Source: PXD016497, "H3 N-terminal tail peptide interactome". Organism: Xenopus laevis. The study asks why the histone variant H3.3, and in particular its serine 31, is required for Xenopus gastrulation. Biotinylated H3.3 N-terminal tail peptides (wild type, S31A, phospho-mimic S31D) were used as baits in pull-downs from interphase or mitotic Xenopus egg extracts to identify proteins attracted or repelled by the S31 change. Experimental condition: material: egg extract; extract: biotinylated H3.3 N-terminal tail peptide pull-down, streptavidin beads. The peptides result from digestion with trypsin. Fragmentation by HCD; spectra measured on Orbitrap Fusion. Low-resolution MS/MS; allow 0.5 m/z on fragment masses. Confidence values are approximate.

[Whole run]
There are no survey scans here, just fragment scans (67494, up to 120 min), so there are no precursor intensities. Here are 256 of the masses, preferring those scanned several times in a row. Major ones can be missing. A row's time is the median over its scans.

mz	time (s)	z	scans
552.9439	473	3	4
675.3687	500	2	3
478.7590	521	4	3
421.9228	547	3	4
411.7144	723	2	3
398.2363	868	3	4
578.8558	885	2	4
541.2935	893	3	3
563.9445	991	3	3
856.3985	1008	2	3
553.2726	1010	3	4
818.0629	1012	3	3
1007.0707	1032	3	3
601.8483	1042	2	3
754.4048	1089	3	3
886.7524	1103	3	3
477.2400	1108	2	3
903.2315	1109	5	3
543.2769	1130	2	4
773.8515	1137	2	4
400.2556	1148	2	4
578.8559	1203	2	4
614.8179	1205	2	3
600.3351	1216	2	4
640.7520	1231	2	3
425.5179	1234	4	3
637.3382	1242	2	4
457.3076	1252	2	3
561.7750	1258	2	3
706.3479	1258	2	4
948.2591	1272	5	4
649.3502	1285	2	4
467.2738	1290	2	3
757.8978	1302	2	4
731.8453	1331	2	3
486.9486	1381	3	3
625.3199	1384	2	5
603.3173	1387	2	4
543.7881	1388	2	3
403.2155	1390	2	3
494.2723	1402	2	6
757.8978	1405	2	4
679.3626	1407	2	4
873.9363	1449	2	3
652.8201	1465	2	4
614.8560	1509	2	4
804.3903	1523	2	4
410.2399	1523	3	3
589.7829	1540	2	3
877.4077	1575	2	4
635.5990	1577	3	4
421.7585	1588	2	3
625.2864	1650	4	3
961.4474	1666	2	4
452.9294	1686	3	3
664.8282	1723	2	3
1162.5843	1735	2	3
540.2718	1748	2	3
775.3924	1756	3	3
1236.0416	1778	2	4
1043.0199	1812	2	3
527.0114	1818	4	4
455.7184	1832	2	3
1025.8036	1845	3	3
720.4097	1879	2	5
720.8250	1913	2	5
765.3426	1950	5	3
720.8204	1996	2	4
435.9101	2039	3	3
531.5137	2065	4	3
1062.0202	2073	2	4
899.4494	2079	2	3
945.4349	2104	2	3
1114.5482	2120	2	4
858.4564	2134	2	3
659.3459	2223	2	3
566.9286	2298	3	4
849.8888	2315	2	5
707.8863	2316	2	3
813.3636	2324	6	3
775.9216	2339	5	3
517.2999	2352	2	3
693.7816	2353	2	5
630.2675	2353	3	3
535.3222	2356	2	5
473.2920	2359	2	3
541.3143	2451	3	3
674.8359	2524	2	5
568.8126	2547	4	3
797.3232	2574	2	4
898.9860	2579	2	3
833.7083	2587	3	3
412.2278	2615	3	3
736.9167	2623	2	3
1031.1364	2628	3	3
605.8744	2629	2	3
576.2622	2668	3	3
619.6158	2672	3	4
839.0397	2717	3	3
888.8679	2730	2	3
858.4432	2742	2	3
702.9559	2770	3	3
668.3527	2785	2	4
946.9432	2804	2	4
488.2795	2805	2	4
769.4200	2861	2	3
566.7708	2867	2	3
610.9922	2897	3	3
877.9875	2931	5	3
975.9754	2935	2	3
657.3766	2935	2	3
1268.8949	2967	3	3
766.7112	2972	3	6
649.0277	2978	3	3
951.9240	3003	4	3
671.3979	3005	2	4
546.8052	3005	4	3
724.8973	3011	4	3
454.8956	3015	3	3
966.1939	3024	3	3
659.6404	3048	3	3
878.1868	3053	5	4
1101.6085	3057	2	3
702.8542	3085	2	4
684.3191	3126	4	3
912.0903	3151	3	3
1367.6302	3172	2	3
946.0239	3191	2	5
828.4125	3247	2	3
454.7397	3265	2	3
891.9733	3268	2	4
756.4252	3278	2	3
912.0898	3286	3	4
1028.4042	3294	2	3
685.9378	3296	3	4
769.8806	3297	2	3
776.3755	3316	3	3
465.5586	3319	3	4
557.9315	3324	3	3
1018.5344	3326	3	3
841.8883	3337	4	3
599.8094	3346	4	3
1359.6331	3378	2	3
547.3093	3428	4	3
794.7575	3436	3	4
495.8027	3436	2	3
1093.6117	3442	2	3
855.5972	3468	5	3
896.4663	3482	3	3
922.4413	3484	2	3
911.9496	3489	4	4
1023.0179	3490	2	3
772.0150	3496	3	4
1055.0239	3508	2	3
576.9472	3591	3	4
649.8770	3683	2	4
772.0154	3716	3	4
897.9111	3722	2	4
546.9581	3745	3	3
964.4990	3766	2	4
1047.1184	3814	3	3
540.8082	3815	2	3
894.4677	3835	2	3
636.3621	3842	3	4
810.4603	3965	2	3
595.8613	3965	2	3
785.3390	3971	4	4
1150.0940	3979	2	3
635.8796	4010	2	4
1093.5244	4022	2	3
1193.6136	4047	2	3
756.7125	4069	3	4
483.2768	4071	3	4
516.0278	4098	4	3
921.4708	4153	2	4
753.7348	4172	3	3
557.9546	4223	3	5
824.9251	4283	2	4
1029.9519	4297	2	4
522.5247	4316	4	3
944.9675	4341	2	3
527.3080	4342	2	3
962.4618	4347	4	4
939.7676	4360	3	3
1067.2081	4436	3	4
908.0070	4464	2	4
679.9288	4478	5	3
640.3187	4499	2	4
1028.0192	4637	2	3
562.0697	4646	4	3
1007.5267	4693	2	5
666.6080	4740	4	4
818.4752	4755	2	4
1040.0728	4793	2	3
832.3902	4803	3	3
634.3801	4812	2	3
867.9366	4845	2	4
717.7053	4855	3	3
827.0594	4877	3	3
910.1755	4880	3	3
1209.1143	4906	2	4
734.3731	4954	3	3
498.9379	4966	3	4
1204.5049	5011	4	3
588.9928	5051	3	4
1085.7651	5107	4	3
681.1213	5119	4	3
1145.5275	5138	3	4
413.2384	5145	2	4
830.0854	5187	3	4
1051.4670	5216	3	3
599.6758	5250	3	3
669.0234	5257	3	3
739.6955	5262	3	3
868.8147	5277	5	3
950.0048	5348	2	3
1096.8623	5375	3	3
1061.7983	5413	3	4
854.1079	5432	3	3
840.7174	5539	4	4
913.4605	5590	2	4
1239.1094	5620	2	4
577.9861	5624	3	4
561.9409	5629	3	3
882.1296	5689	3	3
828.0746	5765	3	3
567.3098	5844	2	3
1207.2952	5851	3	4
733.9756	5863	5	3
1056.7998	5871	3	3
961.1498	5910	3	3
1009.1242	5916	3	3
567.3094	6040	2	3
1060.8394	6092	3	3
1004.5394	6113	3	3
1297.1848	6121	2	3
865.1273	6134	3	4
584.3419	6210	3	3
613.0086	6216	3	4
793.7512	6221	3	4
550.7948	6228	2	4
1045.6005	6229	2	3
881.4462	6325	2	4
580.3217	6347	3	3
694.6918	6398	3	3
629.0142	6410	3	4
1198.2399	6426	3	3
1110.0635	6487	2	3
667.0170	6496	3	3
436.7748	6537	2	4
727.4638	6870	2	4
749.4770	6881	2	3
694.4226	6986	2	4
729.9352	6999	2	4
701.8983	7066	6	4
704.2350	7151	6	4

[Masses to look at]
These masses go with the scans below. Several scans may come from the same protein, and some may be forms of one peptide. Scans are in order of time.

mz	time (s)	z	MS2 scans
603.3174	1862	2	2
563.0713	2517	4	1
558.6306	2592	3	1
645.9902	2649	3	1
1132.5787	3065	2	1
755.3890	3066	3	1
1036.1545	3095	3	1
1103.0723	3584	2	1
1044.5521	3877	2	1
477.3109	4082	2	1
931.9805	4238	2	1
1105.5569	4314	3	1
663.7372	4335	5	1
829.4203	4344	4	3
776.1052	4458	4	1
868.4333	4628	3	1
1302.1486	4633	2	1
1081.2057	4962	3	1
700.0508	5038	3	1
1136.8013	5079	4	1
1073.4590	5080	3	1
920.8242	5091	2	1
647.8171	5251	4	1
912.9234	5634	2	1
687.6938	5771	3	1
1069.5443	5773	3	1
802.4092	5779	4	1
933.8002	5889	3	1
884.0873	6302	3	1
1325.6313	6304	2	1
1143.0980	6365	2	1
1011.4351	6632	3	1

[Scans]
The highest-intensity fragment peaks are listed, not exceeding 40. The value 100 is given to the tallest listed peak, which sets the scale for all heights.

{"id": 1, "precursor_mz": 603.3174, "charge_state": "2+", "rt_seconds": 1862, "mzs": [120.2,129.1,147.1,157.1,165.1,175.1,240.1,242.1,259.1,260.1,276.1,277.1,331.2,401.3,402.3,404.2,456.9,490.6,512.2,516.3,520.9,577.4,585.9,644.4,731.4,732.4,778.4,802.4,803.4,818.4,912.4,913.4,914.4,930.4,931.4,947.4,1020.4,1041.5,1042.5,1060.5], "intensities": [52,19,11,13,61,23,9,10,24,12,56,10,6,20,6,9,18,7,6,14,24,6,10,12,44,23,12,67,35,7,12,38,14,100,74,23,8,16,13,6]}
Marked peaks: 175.1 (y1+ +R) | 401.3 (y3+ +LL) | 516.3 (y4+ +D) | 644.4 (y5+ +Q) | 731.4 (y6+ +S) | 802.4 (y7+ +A) | 930.4 (y8+ +Q) | 276.1 (b2+ +FQ) | 404.2 (b3+ +Q) | 157.1 (y1-H2O+) | 912.4 (y8-H2O+) | 913.4 (y8-NH3+) | 456.9 (y8-H2O++) | 1041.5 (y9-NH3+) | 520.9 (y9-H2O++) | 259.1 (b2-NH3+) | 402.3 (y3+ M+1) | 732.4 (y6+ M+1) | 803.4 (y7+ M+1) | 914.4 (y8-NH3+ M+1) | 931.4 (y8+ M+1) | 1042.5 (y9-NH3+ M+1)
ID: FQQASQDLLR (0.99)
From: Nucleoside diphosphate kinase A1 (P70010)

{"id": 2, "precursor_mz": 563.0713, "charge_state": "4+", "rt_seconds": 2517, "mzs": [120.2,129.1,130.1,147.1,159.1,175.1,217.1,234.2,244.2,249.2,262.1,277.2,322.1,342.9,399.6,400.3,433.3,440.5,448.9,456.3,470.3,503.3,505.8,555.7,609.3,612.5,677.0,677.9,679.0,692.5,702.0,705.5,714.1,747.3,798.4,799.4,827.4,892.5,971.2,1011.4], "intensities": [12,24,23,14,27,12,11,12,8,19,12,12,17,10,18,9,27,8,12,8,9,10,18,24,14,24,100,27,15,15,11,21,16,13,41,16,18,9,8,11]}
Marked peaks: 147.1 (y1+ +K) | 798.4 (y8+) | 448.9 (b7++) | 505.8 (b8++ +N) | 677.0 (b11++ +VWG) | 702.0 (b19+++) | 609.3 (y5-H2O+) | 129.1 (a1+ or y1-H2O+) | 159.1 (immonium W) | 799.4 (y8+ M+1)
ID: REIIRLDNVWGVGGGQRPVK (0.90)
From: Programmed cell death protein 4 (MGC69154, A0A8J1LID9)

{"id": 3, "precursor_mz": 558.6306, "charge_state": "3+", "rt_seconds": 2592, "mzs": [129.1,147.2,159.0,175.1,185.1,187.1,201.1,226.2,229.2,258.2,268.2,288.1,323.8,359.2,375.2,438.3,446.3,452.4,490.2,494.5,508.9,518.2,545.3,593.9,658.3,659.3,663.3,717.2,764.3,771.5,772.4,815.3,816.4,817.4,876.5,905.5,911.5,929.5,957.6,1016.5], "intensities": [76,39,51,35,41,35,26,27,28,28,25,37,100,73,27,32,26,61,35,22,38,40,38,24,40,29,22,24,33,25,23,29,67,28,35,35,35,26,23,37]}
Marked peaks: 147.2 (y1+ +K) | 375.2 (y3+ +VE) | 545.3 (y5+ +GI) | 658.3 (y6+ +I) | 771.5 (y7+ +I) | 957.6 (y8+ +W) | 518.2 (b5+) | 323.8 (b6++ +Q) | 717.2 (b7+ +A) | 359.2 (b7++) | 452.4 (b8++ +W) | 1016.5 (b9+ +I) | 508.9 (b9++) | 593.9 (b11++ +IG) | 764.3 (b14++ +IVE) | 129.1 (y1-H2O+) | 258.2 (y2-H2O+) | 159.0 (immonium W)
ID: HGEGHQAWIIGIVEK (0.99)
From: Selenide, water dikinase 2 (sephs3.L, A0A8J0Q934)

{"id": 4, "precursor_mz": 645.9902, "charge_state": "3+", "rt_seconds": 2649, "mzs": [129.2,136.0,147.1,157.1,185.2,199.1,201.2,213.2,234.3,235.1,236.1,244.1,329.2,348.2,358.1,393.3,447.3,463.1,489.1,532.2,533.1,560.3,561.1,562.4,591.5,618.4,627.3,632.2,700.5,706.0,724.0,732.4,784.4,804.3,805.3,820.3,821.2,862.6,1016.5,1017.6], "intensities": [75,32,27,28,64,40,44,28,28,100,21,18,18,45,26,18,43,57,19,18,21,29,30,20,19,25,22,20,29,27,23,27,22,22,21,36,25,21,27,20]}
Marked peaks: 235.1 (y2+ +SE) | 463.1 (y4+ +PM) | 820.3 (y7+ +NDK) | 213.2 (b2+ +VL) | 447.3 (b4+ +PH) | 560.3 (b5+ +I) | 329.2 (b6++ +P) | 1016.5 (b9+ +ETE) | 185.2 (a2+) | 1017.6 (b9+ M+1)
ID: VLPHIPETEVNDKPMSE via the M+1 peak (0.99)
From: Opioid growth factor receptor-like protein 1 (LOC108702031, A0A1L8ET41)

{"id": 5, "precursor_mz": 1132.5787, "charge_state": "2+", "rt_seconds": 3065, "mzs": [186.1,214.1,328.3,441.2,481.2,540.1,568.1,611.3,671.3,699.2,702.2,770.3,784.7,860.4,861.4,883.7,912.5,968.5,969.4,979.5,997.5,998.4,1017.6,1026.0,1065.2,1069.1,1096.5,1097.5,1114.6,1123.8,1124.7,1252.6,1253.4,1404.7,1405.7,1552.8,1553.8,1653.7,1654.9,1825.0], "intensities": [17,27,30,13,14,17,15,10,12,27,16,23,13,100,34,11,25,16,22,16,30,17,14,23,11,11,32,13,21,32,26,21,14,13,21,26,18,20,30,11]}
Marked peaks: 860.4 (y8+) | 997.5 (y9+ +H) | 1096.5 (y10+ +V) | 1252.6 (y12+ +GV) | 1552.8 (y15+ +GNE) | 1653.7 (y16+ +T) | 912.5 (y18++ +GL) | 1026.0 (y20++ +NL) | 214.1 (b2+ +NV) | 328.3 (b3+ +N) | 441.2 (b4+ +L) | 611.3 (b6+ +GL) | 1404.7 (b14+) | 979.5 (y9-H2O+) | 481.2 (b5-NH3+) | 186.1 (a2+) | 1123.8 (prec-H2O++) | 861.4 (y8+ M+1) | 998.4 (y9+ M+1) | 1097.5 (y10+ M+1) | 1253.4 (y12+ M+1) | 1553.8 (y15+ M+1)
ID: NVNLGLTGNEGVVHPSLEESAK (0.99)
From: Complex I assembly factor ACAD9, mitochondrial (acad9.S, Q6DDF2)

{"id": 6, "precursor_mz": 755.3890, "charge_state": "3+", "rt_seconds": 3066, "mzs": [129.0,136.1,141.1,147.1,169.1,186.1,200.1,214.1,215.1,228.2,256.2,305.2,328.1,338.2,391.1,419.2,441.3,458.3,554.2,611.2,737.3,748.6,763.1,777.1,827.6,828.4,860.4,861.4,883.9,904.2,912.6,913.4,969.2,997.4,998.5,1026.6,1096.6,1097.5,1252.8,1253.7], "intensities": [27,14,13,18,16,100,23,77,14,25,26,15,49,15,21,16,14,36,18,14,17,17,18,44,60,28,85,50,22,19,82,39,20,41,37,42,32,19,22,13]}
The same neutral mass as scan 5, in a different charge state and at about the same time. The peaks in common include scan 5's b3+, b4+, b6+, y8+, y9+, y10+, y12+ and y18++.
Marked peaks: 147.1 (y1+ +K) | 305.2 (y3+ +SA) | 860.4 (y8+) | 997.4 (y9+ +H) | 1096.6 (y10+ +V) | 1252.8 (y12+ +GV) | 748.6 (y14++ +NE) | 777.1 (y15++ +G) | 827.6 (y16++ +T) | 883.9 (y17++ +L) | 912.6 (y18++ +G) | 969.2 (y19++ +L) | 214.1 (b2+ +NV) | 328.1 (b3+ +N) | 441.3 (b4+ +L) | 611.2 (b6+ +GL) | 129.0 (y1-H2O+) | 200.1 (y2-H2O+) | 186.1 (a2+) | 861.4 (y8+ M+1) | 1097.5 (y10+ M+1) | 1253.7 (y12+ M+1)
ID: NVNLGLTGNEGVVHPSLEESAK (0.99)
From: Complex I assembly factor ACAD9, mitochondrial (acad9.S, Q6DDF2)

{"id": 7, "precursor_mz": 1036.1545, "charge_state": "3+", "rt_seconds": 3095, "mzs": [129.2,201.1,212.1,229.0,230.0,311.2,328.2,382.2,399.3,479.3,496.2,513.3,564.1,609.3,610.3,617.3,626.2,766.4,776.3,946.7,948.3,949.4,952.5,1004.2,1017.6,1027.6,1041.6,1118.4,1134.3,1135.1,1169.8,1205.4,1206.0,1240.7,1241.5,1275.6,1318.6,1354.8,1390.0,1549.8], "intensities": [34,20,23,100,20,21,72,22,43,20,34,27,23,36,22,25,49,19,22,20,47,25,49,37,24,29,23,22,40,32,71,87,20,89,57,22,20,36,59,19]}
Marked peaks: 776.3 (y6+) | 948.3 (y8+ +GD) | 1318.6 (y11+ +EQL) | 1134.3 (y21++) | 1169.8 (y22++ +A) | 1205.4 (y23++ +A) | 1240.7 (y24++ +A) | 1390.0 (y27++ +ANI) | 229.0 (b2+ +NN) | 328.2 (b3+ +V) | 399.3 (b4+ +A) | 513.3 (b5+ +N) | 626.2 (b6+ +I) | 129.2 (y1-H2O+) | 212.1 (b2-NH3+) | 311.2 (b3-NH3+) | 382.2 (b4-NH3+) | 496.2 (b5-NH3+) | 609.3 (b6-NH3+) | 201.1 (a2+) | 949.4 (y8+ M+1)
ID: NNVANIAAASVSGTESATEEQLGDNEKEEK via the M+1 peak (0.85)
From: Opioid growth factor receptor-like protein 1 (LOC108702031, A0A1L8ET41)

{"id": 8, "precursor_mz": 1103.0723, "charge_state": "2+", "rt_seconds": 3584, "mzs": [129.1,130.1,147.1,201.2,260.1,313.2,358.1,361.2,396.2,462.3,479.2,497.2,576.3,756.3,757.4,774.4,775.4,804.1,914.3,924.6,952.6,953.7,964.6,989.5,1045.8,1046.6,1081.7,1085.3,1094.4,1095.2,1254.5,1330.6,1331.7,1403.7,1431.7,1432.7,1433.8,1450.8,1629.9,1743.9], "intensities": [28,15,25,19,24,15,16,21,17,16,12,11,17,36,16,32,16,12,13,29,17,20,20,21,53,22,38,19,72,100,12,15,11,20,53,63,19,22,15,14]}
Marked peaks: 147.1 (y1+ +K) | 260.1 (y2+ +I) | 361.2 (y3+ +T) | 462.3 (y4+ +T) | 576.3 (y5+ +N) | 774.4 (y7+ +PT) | 1045.8 (y19++) | 358.1 (b3+ +DLE) | 756.3 (b6+ +IER) | 952.6 (b8+ +PV) | 1330.6 (b12+) | 1431.7 (b13+ +T) | 1629.9 (b15+ +PT) | 1743.9 (b16+ +N) | 129.1 (y1-H2O+) | 1432.7 (y14-NH3+) | 1081.7 (b9-H2O+) | 964.6 (b18-H2O++) | 201.2 (a2+) | 1403.7 (a13+) | 924.6 (y17++ or a8+) | 1094.4 (prec-H2O++) | 775.4 (y7+ M+1) | 1331.7 (b12+ M+1) | 1433.8 (y14-NH3+ M+1)
ID: DLEIERPVFGSSTPTNTTIK (0.99)
From: Protein NDRG3 (ndrg3, Q6GQL1)

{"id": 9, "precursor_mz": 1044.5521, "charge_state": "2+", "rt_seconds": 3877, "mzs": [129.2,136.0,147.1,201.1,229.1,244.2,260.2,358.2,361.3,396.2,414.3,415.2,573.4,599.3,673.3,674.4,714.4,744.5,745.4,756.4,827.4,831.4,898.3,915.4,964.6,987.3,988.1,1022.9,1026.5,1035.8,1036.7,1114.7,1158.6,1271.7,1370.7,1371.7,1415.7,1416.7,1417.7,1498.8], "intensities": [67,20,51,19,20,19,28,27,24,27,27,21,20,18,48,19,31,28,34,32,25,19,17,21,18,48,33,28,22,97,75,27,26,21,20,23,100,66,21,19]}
Marked peaks: 147.1 (y1+ +K) | 260.2 (y2+ +I) | 361.3 (y3+ +T) | 673.3 (y6+ +PTN) | 831.4 (y8+ +GT) | 745.4 (y14++) | 987.3 (y18++) | 229.1 (b2+ +DL) | 358.2 (b3+ +E) | 756.4 (b6+ +IER) | 1415.7 (b13+) | 129.2 (y1-H2O+) | 201.1 (a2+) | 1035.8 (prec-H2O++) | 674.4 (y6+ M+1) | 1416.7 (b13+ M+1)
ID: DLEIERPIFGSGTPTNTIK (0.99)
From: a variant or close relative of Protein NDRG3 (ndrg3, Q6GQL1)

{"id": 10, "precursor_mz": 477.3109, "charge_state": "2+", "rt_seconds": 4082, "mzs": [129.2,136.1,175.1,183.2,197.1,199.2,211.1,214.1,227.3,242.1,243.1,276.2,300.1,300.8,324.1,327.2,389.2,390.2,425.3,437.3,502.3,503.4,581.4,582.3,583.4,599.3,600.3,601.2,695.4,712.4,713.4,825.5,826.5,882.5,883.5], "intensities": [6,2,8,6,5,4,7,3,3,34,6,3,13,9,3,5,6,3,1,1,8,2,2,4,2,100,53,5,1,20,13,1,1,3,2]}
Marked peaks: 175.1 (y1+ +R) | 276.2 (y2+ +T) | 389.2 (y3+ +L) | 502.3 (y4+ +L) | 599.3 (y5+ +P) | 300.1 (y5++) | 712.4 (y6+ +L) | 882.5 (y8+ +GI) | 129.2 (b2+ +AG) | 242.1 (b3+ +I) | 581.4 (y5-H2O+) | 582.3 (y5-NH3+) | 214.1 (a3+) | 327.2 (a4+) | 503.4 (y4+ M+1) | 583.4 (y5-NH3+ M+1) | 883.5 (y8+ M+1)
ID: AGILPLLTR (0.99)
From: Armadillo repeat-containing protein 6 isoform X1 (armc6.L, A0A1L8HXI3)

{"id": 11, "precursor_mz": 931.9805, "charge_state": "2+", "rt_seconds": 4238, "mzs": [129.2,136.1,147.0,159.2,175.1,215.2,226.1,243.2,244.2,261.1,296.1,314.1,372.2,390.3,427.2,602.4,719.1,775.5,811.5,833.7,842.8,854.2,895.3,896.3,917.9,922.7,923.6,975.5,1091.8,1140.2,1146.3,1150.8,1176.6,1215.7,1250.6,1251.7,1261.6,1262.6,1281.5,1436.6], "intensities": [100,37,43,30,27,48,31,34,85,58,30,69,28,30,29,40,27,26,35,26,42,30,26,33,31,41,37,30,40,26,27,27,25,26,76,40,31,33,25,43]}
Marked peaks: 147.0 (y1+ +K) | 261.1 (y2+ +N) | 390.3 (y3+ +E) | 602.4 (y5+ +LV) | 975.5 (y8+ +DEE) | 1250.6 (y10+ +FK) | 1436.6 (y11+ +W) | 719.1 (y11++) | 775.5 (y12++ +L) | 243.2 (b2+ +EI) | 314.1 (b3+ +A) | 427.2 (b4+ +L) | 1261.6 (b10+) | 129.2 (y1-H2O+) | 244.2 (y2-NH3+) | 372.2 (y3-H2O+) | 296.1 (b3-H2O+) | 215.2 (a2+) | 922.7 (prec-H2O++) | 159.2 (immonium W) | 1251.7 (y10+ M+1)
ID: EIALWFKDEELVENK (0.99)
From: Nucleoside diphosphate kinase A1 (P70010)

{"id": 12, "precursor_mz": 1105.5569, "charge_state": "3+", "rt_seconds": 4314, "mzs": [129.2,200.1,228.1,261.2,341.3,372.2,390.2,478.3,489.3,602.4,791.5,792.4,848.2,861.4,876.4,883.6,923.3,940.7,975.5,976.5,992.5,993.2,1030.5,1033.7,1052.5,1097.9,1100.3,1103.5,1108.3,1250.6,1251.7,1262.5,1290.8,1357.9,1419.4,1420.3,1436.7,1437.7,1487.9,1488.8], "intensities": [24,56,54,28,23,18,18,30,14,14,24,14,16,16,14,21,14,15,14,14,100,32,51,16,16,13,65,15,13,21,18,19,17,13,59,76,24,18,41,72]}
Against scan 11, the neutral mass is about 1451.70 Da heavier. The peaks in common include scan 11's y2+, y3+, y5+, y8+, y10+ and y11+.
Marked peaks: 261.2 (y2+ +NK) | 390.2 (y3+ +E) | 489.3 (y4+ +V) | 602.4 (y5+ +L) | 975.5 (y8+ +DEE) | 1103.5 (y9+ +K) | 1250.6 (y10+ +F) | 1436.7 (y11+ +W) | 1419.4 (y25++) | 1487.9 (y26++ +H) | 992.5 (y26+++) | 228.1 (b2+ +NI) | 341.3 (b3+ +I) | 478.3 (b4+ +H) | 1052.5 (b10+) | 791.5 (b15++) | 848.2 (b16++ +I) | 883.6 (b17++ +A) | 129.2 (y1-H2O+) | 372.2 (y3-H2O+) | 200.1 (a2+) | 1097.9 (b20-H2O++ or b20-NH3++) | 1251.7 (y10+ M+1) | 1437.7 (y11+ M+1)
ID: NIIHGSDSVESANKEIALWFKDEELVENK (0.99)
From: Nucleoside diphosphate kinase A1 (P70010)

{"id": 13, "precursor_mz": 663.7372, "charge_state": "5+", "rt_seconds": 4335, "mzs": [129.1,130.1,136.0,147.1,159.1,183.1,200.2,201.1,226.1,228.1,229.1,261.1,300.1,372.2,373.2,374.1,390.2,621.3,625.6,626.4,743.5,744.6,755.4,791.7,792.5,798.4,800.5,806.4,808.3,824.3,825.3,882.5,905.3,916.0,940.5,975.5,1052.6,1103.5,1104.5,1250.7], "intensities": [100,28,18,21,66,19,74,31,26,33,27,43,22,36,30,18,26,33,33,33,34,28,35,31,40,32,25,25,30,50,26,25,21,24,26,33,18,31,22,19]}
Same neutral mass as scan 12, in a different charge state and at about the same time. The peaks in common include scan 12's b2+, b10+, b15++, y2+, y3+, y8+, y9+ and y10+.
Marked peaks: 147.1 (y1+ +K) | 261.1 (y2+ +N) | 390.2 (y3+ +E) | 975.5 (y8+) | 1103.5 (y9+ +K) | 1250.7 (y10+ +F) | 755.4 (y19+++) | 798.4 (y20+++ +E) | 228.1 (b2+ +NI) | 824.3 (b8+) | 1052.6 (b10+ +VE) | 791.7 (b15++) | 129.1 (y1-H2O+) | 372.2 (y3-H2O+) | 806.4 (b8-H2O+) | 200.2 (a2+) | 905.3 (b24+++ or b9-H2O+) | 159.1 (immonium W) | 825.3 (b8+ M+1) | 1104.5 (y9+ M+1)
ID: NIIHGSDSVESANKEIALWFKDEELVENK (0.90)
From: Nucleoside diphosphate kinase A1 (P70010)

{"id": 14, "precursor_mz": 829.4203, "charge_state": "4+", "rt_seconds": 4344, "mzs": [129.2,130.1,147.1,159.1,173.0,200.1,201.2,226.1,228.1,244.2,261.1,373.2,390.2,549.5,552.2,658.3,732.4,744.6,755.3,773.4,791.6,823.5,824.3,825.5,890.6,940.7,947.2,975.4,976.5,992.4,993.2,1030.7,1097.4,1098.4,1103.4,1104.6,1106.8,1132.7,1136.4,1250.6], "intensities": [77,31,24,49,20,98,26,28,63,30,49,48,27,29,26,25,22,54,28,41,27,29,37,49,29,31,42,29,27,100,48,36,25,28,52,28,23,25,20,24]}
Same neutral mass as scan 13, at another charge and at about the same time. The peaks in common include that scan's b15++, y1+, y2+, y3+, y8+, y9+, y10+ and y19+++.
Marked peaks: 147.1 (y1+ +K) | 261.1 (y2+ +N) | 390.2 (y3+ +E) | 975.4 (y8+) | 1103.4 (y9+ +K) | 552.2 (y9++) | 1250.6 (y10+ +F) | 755.3 (y19+++) | 992.4 (y26+++) | 228.1 (b2+ +NI) | 824.3 (b8+) | 791.6 (b15++) | 1106.8 (b20++) | 129.2 (y1-H2O+) | 200.1 (a2+) | 159.1 (immonium W) | 1104.6 (y9+ M+1)
ID: NIIHGSDSVESANKEIALWFKDEELVENK (0.90)
From: Nucleoside diphosphate kinase A1 (P70010)

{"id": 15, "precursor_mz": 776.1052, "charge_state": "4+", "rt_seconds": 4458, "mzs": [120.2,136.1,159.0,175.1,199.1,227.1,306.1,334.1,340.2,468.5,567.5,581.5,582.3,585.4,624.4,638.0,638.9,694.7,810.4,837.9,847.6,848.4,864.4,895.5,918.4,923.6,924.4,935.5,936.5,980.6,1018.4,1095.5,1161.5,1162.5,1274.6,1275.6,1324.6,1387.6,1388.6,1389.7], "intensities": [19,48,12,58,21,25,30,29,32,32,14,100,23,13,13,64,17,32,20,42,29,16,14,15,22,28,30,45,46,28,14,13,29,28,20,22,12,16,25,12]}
Marked peaks: no assignments
ID: not identified

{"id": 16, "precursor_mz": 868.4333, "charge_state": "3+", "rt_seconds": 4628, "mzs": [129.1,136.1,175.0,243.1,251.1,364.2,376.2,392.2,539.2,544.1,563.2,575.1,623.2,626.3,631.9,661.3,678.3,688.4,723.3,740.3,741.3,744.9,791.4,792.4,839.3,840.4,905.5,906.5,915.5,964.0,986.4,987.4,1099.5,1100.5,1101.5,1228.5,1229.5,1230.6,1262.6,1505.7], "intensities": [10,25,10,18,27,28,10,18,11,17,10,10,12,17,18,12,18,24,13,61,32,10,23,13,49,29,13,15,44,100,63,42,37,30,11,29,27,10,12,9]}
Marked peaks: 175.0 (y1+ +R) | 376.2 (y3+ +NS) | 539.2 (y4+ +Y) | 626.3 (y5+ +S) | 740.3 (y6+ +N) | 839.3 (y7+ +V) | 986.4 (y8+ +F) | 1099.5 (y9+ +L) | 1228.5 (y10+ +E) | 251.1 (b2+ +LH) | 364.2 (b3+ +I) | 563.2 (b5+ +AQ) | 678.3 (b6+ +D) | 791.4 (b7+ +I) | 905.5 (b8+ +N) | 575.1 (b10++ +QD) | 1262.6 (b11+ +N) | 631.9 (b11++) | 688.4 (b12++ +L) | 723.3 (y6-NH3+) | 661.3 (b6-NH3+) | 136.1 (immonium Y) | 741.3 (y6+ M+1) | 792.4 (b7+ M+1) | 840.4 (y7+ M+1) | 987.4 (y8+ M+1) | 1100.5 (y9+ M+1) | 1229.5 (y10+ M+1)
ID: LHIAQDINQDNLELFVNSYNSR (0.99)
From: Protein NDRG3 (ndrg3, Q6GQL1)

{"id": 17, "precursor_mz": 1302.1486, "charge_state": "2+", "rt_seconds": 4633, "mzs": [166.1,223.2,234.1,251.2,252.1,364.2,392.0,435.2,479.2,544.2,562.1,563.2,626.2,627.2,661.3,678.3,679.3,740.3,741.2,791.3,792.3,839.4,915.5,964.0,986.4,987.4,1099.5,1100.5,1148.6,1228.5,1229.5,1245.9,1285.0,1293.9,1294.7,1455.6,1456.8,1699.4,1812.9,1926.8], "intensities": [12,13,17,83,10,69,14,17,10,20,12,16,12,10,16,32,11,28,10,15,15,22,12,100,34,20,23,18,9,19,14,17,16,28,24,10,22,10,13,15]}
Same neutral mass as scan 16, in a different charge state and at about the same time. The peaks in common include that scan's b6+, b7+, y5+, y6+, y7+, y8+, y9+ and y10+.
Marked peaks: 626.2 (y5+) | 740.3 (y6+ +N) | 839.4 (y7+ +V) | 986.4 (y8+ +F) | 1099.5 (y9+ +L) | 1228.5 (y10+ +E) | 1455.6 (y12+ +NL) | 1812.9 (y15+ +NQD) | 1245.9 (y21++) | 251.2 (b2+ +LH) | 364.2 (b3+ +I) | 435.2 (b4+ +A) | 563.2 (b5+ +Q) | 678.3 (b6+ +D) | 791.3 (b7+ +I) | 1148.6 (b10+ +NQD) | 661.3 (b6-NH3+) | 223.2 (a2+) | 1293.9 (prec-NH3++) | 679.3 (b6+ M+1) | 741.2 (y6+ M+1) | 987.4 (y8+ M+1) | 1100.5 (y9+ M+1) | 1229.5 (y10+ M+1)
ID: LHIAQDINQDNLELFVNSYNSR (0.99)
From: Protein NDRG3 (ndrg3, Q6GQL1)

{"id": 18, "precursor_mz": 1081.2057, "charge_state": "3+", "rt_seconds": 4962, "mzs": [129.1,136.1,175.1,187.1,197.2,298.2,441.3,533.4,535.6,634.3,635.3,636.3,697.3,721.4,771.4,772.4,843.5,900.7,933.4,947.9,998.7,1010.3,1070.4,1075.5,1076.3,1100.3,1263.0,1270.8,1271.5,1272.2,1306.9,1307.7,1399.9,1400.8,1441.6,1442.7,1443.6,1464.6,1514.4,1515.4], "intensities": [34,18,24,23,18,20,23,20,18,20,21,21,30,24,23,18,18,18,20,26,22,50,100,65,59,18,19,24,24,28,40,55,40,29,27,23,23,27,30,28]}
Marked peaks: 175.1 (y1+ +R) | 533.4 (y5+) | 634.3 (y6+ +T) | 771.4 (y7+ +H) | 1070.4 (y10+ +GNQ) | 1441.6 (y14+) | 721.4 (y14++) | 843.5 (y16++ +ML) | 900.7 (y17++ +N) | 1271.5 (y23++) | 1306.9 (y24++ +A) | 933.4 (y26+++ +GQ) | 1514.4 (y28++ +TE) | 1010.3 (y28+++) | 187.1 (a2+) | 1075.5 (prec-H2O+++)
ID: LTTEGQATLERLENMLGNSIGNQHTMAGVR (0.90)
From: Methylosome subunit pICln (clns1a.L, Q6NRW7)

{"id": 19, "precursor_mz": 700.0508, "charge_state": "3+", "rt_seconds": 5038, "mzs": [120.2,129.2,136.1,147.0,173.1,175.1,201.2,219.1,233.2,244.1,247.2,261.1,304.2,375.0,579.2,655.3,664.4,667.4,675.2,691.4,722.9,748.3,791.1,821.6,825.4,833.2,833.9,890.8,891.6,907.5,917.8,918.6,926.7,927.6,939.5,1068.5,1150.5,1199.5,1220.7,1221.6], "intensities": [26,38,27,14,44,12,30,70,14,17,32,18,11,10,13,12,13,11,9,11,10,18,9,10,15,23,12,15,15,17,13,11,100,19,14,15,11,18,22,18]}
Marked peaks: no assignments
ID: no confident match

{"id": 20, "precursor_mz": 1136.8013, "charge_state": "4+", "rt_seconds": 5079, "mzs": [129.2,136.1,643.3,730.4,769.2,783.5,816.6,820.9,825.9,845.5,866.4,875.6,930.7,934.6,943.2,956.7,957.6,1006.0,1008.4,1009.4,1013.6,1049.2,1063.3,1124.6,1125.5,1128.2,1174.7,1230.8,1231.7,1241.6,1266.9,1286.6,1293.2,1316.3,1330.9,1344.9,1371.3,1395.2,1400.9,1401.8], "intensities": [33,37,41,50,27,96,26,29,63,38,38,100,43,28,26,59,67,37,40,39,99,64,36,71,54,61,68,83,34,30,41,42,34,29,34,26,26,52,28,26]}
Marked peaks: 643.3 (y6+) | 730.4 (y7+ +S) | 845.5 (y8+ +D) | 1008.4 (y9+ +Y) | 1286.6 (y11+ +DY) | 943.2 (y16++) | 1230.8 (b22++) | 820.9 (b22+++) | 1395.2 (b25++ +AQE) | 1006.0 (b27+++ +LN) | 1049.2 (b28+++ +E) | 136.1 (immonium Y)
ID: KHEAFESDLAAHQDRVEQIAAIAQELNELDYYDSPSVNAR via the M+1 peak (0.75); or KHEAFESDLAAHQDRVEQ[+0.9840]IAAIAQELNELDYYDSPSVNAR (0.05)
From: Uncharacterized protein LOC431885 isoform X1 (actn1.S, A0A8J0TMH9), if the peptide is right

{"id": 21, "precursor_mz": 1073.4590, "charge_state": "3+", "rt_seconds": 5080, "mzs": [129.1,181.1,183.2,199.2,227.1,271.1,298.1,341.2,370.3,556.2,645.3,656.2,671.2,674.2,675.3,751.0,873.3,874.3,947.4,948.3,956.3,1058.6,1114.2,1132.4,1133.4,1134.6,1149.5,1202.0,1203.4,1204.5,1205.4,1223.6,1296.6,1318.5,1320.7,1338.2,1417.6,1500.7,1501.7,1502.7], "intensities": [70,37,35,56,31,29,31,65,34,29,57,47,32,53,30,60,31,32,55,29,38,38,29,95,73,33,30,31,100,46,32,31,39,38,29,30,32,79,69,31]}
Marked peaks: 271.1 (y2+ +DH) | 370.3 (y3+ +V) | 556.2 (y5+ +AD) | 671.2 (y6+ +D) | 947.4 (y8+ +FE) | 1132.4 (y10+ +GQ) | 1500.7 (y14+) | 751.0 (y14++) | 674.2 (b7+) | 1318.5 (b13+) | 1417.6 (b14+ +V) | 1203.4 (y11+ or b12+) | 675.3 (b7+ M+1) | 948.3 (y8+ M+1) | 1133.4 (y10+ M+1) | 1501.7 (y14+ M+1)
ID: TEGSGLEPEDGMDVETAPTVAGQFEDADVDH (0.90)
From: Methylosome subunit pICln (clns1a.L, Q6NRW7)

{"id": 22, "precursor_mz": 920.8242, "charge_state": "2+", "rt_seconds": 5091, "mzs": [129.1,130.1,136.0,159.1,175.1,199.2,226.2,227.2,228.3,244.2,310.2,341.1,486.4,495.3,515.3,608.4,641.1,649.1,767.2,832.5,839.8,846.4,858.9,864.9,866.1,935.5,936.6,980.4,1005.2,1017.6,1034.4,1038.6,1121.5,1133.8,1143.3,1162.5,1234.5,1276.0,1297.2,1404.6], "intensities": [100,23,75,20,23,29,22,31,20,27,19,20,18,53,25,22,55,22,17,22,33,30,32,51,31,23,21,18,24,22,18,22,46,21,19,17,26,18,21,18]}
Marked peaks: no assignments
ID: unknown

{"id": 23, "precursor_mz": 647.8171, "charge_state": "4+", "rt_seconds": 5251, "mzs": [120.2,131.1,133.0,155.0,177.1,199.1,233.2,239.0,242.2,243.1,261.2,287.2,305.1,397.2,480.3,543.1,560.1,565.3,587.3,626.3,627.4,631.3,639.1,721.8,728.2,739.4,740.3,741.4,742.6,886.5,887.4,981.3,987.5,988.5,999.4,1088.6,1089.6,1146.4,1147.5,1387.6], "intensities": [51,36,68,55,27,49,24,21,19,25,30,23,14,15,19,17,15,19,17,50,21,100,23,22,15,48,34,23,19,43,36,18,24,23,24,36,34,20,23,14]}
Marked peaks: 131.1 (y2++ +IK) | 397.2 (y3+ +H) | 199.1 (y3++) | 626.3 (y5+ +ND) | 739.4 (y6+ +I) | 886.5 (y7+ +F) | 987.5 (y8+ +T) | 1088.6 (y9+ +T) | 999.4 (y16++) | 242.2 (b2+ +LQ) | 1387.6 (b11+) | 243.1 (y2-NH3+) | 120.2 (immonium F) | 627.4 (y5+ M+1)
ID: LQEGYDHSYFFITTFINDHIK (0.99)
From: S-formylglutathione hydrolase (esd.S, A0A1L8H9J8)

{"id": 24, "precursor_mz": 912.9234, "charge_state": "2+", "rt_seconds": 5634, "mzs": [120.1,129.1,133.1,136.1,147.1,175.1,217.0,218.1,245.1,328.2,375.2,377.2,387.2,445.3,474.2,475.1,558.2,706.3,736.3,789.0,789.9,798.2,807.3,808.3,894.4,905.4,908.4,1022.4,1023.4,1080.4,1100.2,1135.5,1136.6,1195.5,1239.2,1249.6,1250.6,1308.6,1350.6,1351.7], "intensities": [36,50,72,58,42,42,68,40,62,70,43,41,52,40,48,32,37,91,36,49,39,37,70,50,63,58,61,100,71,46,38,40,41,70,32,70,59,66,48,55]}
Marked peaks: 175.1 (y1+ +R) | 375.2 (y3+ +AE) | 474.2 (y4+ +V) | 736.3 (y6+ +FD) | 807.3 (y7+ +A) | 908.4 (y8+ +T) | 1022.4 (y9+ +N) | 1135.5 (y10+ +L) | 1249.6 (y11+ +N) | 1350.6 (y12+ +T) | 328.2 (b3+ +DDP) | 1351.7 (b12+) | 558.2 (b5-H2O+) | 120.1 (immonium F) | 1023.4 (y9+ M+1) | 1250.6 (y11+ M+1)
ID: DDPFTNLNTAFDVAER (0.99)
From: Uncharacterized protein LOC431885 isoform X1 (actn1.S, A0A8J0TMH9)

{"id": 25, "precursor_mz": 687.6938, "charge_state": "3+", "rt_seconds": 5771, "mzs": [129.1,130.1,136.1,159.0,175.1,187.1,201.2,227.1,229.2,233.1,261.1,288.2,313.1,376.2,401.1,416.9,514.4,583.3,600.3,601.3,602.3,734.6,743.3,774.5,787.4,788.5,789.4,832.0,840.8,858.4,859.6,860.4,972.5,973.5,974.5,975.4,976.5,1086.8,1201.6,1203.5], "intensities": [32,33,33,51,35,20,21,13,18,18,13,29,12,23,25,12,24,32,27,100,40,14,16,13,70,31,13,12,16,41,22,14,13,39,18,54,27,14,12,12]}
Marked peaks: 175.1 (y1+ +R) | 288.2 (y2+ +I) | 401.1 (y3+ +L) | 201.2 (y3++) | 514.4 (y4+ +I) | 601.3 (y5+ +S) | 787.4 (y6+ +W) | 858.4 (y7+ +A) | 973.5 (y8+ +D) | 1201.6 (y10+ +DL) | 600.3 (b5+) | 975.4 (b8+ +PYD) | 1203.5 (b10+ +LD) | 774.5 (b13++ +AWS) | 583.3 (y5-H2O+ or b5-NH3+) | 136.1 (immonium Y) | 159.0 (immonium W) | 859.6 (y7+ M+1) | 974.5 (y8+ M+1) | 976.5 (b8+ M+1)
ID: KLEDNPYDLDAWSILIR (0.99)
From: Cleavage stimulation factor subunit 3 (XB5939409.L, Q4A1D1)

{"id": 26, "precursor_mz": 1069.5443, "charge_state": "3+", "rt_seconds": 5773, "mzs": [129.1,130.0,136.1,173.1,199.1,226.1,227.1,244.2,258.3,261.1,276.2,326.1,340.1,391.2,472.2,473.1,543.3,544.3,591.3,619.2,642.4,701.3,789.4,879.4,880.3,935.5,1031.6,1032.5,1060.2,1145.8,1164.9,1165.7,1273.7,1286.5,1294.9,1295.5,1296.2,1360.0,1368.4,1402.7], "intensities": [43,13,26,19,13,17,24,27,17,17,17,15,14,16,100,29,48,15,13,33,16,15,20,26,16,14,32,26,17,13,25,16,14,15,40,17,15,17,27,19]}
Marked peaks: 276.2 (y2+ +EK) | 543.3 (y5+ +APV) | 642.4 (y6+ +V) | 789.4 (y7+ +F) | 1031.6 (y9+ +NQ) | 1273.7 (y11+ +EI) | 1402.7 (y12+ +E) | 1164.9 (y20++) | 1294.9 (y22++ +PY) | 244.2 (b2+ +KD) | 619.2 (b5+ +EVF) | 879.4 (b7+ +PY) | 1145.8 (b19++) | 129.1 (y1-H2O+) | 226.1 (b2-H2O+) | 227.1 (b2-NH3+) | 591.3 (a5+) | 472.2 (y4+ or b4+) | 1368.4 (y23++ or b23++) | 136.1 (immonium Y) | 544.3 (y5+ M+1) | 880.3 (b7+ M+1) | 1032.5 (y9+ M+1)
ID: KDEVFPYPEISKEELEEINQFVAPVEK (0.99)
From: Complex I assembly factor ACAD9, mitochondrial (acad9.S, Q6DDF2)

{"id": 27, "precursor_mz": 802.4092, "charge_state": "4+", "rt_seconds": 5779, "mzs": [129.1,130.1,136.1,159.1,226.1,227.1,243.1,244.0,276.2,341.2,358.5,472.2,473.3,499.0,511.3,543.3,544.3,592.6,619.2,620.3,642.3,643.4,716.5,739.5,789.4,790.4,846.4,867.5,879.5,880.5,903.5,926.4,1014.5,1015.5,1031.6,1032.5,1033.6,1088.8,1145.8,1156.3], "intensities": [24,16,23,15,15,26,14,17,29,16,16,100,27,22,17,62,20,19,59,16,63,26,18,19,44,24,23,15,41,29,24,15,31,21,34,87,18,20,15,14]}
Same neutral mass as scan 26, in a different charge state and at about the same time. Recurring here: that scan's b5+, b7+, b19++, y2+, y5+, y6+, y7+ and y9+.
Marked peaks: 276.2 (y2+ +EK) | 543.3 (y5+ +APV) | 642.3 (y6+ +V) | 789.4 (y7+ +F) | 1031.6 (y9+ +NQ) | 244.0 (b2+ +KD) | 619.2 (b5+ +EVF) | 879.5 (b7+ +PY) | 846.4 (b14++) | 1088.8 (b18++) | 1145.8 (b19++ +N) | 129.1 (y1-H2O+) | 1014.5 (y9-NH3+) | 226.1 (b2-H2O+) | 227.1 (b2-NH3+) | 472.2 (y4+ or b4+) | 136.1 (immonium Y) | 544.3 (y5+ M+1) | 620.3 (b5+ M+1) | 643.4 (y6+ M+1) | 790.4 (y7+ M+1) | 880.5 (b7+ M+1) | 1015.5 (y9-NH3+ M+1)
ID: KDEVFPYPEISKEELEEINQFVAPVEK (0.90)
From: Complex I assembly factor ACAD9, mitochondrial (acad9.S, Q6DDF2)

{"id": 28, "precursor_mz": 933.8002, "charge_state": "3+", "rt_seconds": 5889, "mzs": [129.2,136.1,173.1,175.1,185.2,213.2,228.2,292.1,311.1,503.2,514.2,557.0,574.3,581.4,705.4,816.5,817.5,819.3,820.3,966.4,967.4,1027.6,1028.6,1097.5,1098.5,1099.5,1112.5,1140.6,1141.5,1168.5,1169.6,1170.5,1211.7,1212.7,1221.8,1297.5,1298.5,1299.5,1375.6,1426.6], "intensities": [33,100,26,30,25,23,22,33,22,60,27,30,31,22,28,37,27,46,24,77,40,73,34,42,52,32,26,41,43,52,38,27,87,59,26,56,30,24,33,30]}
Marked peaks: 175.1 (y1+ +R) | 503.2 (y4+ +TLN) | 574.3 (y5+ +A) | 705.4 (y6+ +M) | 819.3 (y7+ +N) | 966.4 (y8+ +F) | 1097.5 (y9+ +M) | 1168.5 (y10+ +A) | 1297.5 (y11+ +E) | 213.2 (b2+ +LV) | 1027.6 (b9+) | 514.2 (b9++) | 1140.6 (b10+ +L) | 1211.7 (b11+ +A) | 816.5 (b14++ +YQE) | 185.2 (a2+) | 136.1 (immonium Y) | 820.3 (y7+ M+1) | 967.4 (y8+ M+1) | 1028.6 (b9+ M+1) | 1169.6 (y10+ M+1) | 1212.7 (b11+ M+1) | 1298.5 (y11+ M+1)
ID: LVVSREDVELAYQEAMFNMATLNR (0.99)
From: Selenide, water dikinase 2 (sephs3.L, A0A8J0Q934)

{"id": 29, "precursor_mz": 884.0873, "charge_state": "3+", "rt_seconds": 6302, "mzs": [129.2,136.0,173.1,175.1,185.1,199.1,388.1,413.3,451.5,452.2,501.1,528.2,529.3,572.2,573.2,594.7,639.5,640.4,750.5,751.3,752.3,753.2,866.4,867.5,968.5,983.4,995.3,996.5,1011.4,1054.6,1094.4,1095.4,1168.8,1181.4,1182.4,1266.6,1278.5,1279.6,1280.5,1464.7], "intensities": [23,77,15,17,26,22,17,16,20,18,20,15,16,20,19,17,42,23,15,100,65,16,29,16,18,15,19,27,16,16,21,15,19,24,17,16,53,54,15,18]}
Marked peaks: 175.1 (y1+ +R) | 751.3 (y6+) | 866.4 (y7+ +D) | 995.3 (y8+ +E) | 1094.4 (y9+ +V) | 1181.4 (y10+ +S) | 1278.5 (y11+ +P) | 639.5 (y11++) | 452.2 (b5-H2O+) | 136.0 (immonium Y) | 867.5 (y7+ M+1) | 1095.4 (y9+ M+1) | 1182.4 (y10+ M+1)
ID: GLSLVQTTDFFYPSVEDPYMQGR (0.90)
From: Selenide, water dikinase 2 (sephs3.L, A0A8J0Q934)

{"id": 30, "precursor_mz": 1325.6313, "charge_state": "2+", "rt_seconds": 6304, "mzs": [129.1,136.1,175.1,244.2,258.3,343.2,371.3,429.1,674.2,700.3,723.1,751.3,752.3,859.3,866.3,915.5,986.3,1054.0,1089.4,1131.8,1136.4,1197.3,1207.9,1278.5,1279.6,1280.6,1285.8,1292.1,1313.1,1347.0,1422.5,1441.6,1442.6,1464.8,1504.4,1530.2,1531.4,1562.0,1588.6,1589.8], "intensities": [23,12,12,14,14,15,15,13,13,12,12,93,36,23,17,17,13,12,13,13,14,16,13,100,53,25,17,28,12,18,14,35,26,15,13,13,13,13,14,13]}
Same neutral mass as scan 29, at another charge and at about the same time. Recurring here: scan 29's y1+, y6+, y7+ and y11+.
Marked peaks: 175.1 (y1+ +R) | 751.3 (y6+) | 866.3 (y7+ +D) | 1278.5 (y11+) | 1441.6 (y12+ +Y) | 1588.6 (y13+ +F) | 1197.3 (y20++) | 258.3 (b3+ +GLS) | 371.3 (b4+ +L) | 915.5 (b9+) | 343.2 (a4+ or y3-NH3+) | 136.1 (immonium Y) | 752.3 (y6+ M+1) | 1279.6 (y11+ M+1) | 1442.6 (y12+ M+1) | 1589.8 (y13+ M+1)
ID: GLSLVQTTDFFYPSVEDPYMQGR (0.90)
From: Selenide, water dikinase 2 (sephs3.L, A0A8J0Q934)

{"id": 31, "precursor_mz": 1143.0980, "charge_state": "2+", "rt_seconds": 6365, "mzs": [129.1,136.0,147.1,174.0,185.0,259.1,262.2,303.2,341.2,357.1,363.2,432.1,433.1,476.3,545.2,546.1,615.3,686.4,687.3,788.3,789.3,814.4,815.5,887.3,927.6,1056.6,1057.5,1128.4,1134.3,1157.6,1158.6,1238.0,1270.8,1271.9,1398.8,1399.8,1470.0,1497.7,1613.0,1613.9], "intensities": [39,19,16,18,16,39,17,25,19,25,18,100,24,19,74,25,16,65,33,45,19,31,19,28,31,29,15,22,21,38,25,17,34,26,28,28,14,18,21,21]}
Marked peaks: 147.1 (y1+ +K) | 262.2 (y2+ +D) | 363.2 (y3+ +T) | 476.3 (y4+ +L) | 686.4 (y6+ +PL) | 814.4 (y7+ +K) | 1056.6 (y9+ +EI) | 1157.6 (y10+ +T) | 1270.8 (y11+ +L) | 1398.8 (y12+ +Q) | 1613.0 (y14+ +DV) | 174.0 (b1+ +[+42.0106]-M) | 303.2 (b2+ +E) | 432.1 (b3+ +E) | 545.2 (b4+ +L) | 788.3 (b6+ +QD) | 887.3 (b7+ +V) | 1128.4 (b9+ +QL) | 129.1 (y1-H2O+) | 927.6 (y8+ or y16++) | 1134.3 (prec-H2O++) | 433.1 (b3+ M+1) | 546.1 (b4+ M+1) | 687.3 (y6+ M+1) | 789.3 (b6+ M+1) | 815.5 (y7+ M+1) | 1057.5 (y9+ M+1) | 1158.6 (y10+ M+1) | 1271.9 (y11+ M+1) | 1399.8 (y12+ M+1) | 1613.9 (y14+ M+1)
ID: [+42.0106]-MEELQDVQLTEIKPLLTDK (0.99)
From: Protein NDRG3 (ndrg3, Q6GQL1)

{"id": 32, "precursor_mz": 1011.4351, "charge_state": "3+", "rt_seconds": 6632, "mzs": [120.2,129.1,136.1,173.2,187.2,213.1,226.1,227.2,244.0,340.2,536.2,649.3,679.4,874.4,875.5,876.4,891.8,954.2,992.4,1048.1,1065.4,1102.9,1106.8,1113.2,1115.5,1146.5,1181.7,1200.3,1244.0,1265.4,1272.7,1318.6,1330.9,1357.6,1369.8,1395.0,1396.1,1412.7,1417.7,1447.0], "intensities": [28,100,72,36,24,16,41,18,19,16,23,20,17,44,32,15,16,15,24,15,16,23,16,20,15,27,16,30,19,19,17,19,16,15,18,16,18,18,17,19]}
Marked peaks: no assignments
ID: none found

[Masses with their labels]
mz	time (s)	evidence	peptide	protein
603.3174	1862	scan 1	FQQASQDLLR	Nucleoside diphosphate kinase A1 (P70010)
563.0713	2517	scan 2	REIIRLDNVWGVGGGQRPVK	Programmed cell death protein 4 (A0A8J1LID9)
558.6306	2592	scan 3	HGEGHQAWIIGIVEK	sephs3.L
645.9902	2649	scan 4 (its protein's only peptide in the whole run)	VLPHIPETEVNDKPMSE via the M+1 peak	Opioid growth factor receptor-like protein 1 (A0A1L8ET41) (rests on one peptide)
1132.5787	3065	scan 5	NVNLGLTGNEGVVHPSLEESAK	acad9.S
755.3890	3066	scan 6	NVNLGLTGNEGVVHPSLEESAK	acad9.S
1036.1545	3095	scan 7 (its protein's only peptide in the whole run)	NNVANIAAASVSGTESATEEQLGDNEKEEK via the M+1 peak	Opioid growth factor receptor-like protein 1 (A0A1L8ET41) (rests on one peptide)
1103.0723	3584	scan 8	DLEIERPVFGSSTPTNTTIK	ndrg3
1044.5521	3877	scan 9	DLEIERPIFGSGTPTNTIK	a variant or close relative of ndrg3
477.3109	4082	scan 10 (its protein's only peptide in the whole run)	AGILPLLTR	armc6.L (rests on one peptide)
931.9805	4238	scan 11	EIALWFKDEELVENK	Nucleoside diphosphate kinase A1 (P70010)
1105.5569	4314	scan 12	NIIHGSDSVESANKEIALWFKDEELVENK	Nucleoside diphosphate kinase A1 (P70010)
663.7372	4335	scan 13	NIIHGSDSVESANKEIALWFKDEELVENK	Nucleoside diphosphate kinase A1 (P70010)
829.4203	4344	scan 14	NIIHGSDSVESANKEIALWFKDEELVENK	Nucleoside diphosphate kinase A1 (P70010)
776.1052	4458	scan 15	not assigned	-
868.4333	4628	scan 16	LHIAQDINQDNLELFVNSYNSR	ndrg3
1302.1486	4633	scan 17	LHIAQDINQDNLELFVNSYNSR	ndrg3
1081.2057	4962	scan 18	LTTEGQATLERLENMLGNSIGNQHTMAGVR	clns1a.L
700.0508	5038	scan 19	not assigned	-
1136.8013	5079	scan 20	KHEAFESDLAAHQDRVEQIAAIAQELNELDYYDSPSVNAR via the M+1 peak (uncertain)	actn1.S, if the peptide is right
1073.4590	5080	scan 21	TEGSGLEPEDGMDVETAPTVAGQFEDADVDH	clns1a.L
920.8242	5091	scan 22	not assigned	-
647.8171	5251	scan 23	LQEGYDHSYFFITTFINDHIK	esd.S
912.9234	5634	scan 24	DDPFTNLNTAFDVAER	actn1.S
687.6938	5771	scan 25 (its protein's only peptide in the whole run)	KLEDNPYDLDAWSILIR	Cleavage stimulation factor subunit 3 (Q4A1D1) (rests on one peptide)
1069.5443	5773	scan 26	KDEVFPYPEISKEELEEINQFVAPVEK	acad9.S
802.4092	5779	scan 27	KDEVFPYPEISKEELEEINQFVAPVEK	acad9.S
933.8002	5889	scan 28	LVVSREDVELAYQEAMFNMATLNR	sephs3.L
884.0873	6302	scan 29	GLSLVQTTDFFYPSVEDPYMQGR	sephs3.L
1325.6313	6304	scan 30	GLSLVQTTDFFYPSVEDPYMQGR	sephs3.L
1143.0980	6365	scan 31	[+42.0106]-MEELQDVQLTEIKPLLTDK	ndrg3
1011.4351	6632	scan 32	not assigned	-

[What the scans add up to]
- Scans 1, 11, 12, 13 and 14: 3 peptides of Nucleoside diphosphate kinase A1 (P70010). These scans cover residues 41-50 and 116-144 of its 154 residues.
- Scans 3, 28, 29 and 30: 3 peptides of Selenide, water dikinase 2 (sephs3.L, A0A8J0Q934). These scans cover residues 101-123, 248-271 and 367-381 of its 417 residues.
- Scans 4 and 7: 2 peptides of Opioid growth factor receptor-like protein 1 (LOC108702031, A0A1L8ET41). These scans cover residues 299-328 and 702-718 of its 718 residues.
- Scans 5, 6, 26 and 27: 2 peptides of Complex I assembly factor ACAD9, mitochondrial (acad9.S, Q6DDF2). These scans cover residues 51-77 and 479-500 of its 622 residues.
- Scans 8, 9, 16, 17 and 31: 4 peptides of Protein NDRG3 (ndrg3, Q6GQL1) or of its close relatives.
- Scans 18 and 21: 2 peptides of Methylosome subunit pICln (clns1a.L, Q6NRW7). These scans cover residues 180-240 of its 240 residues.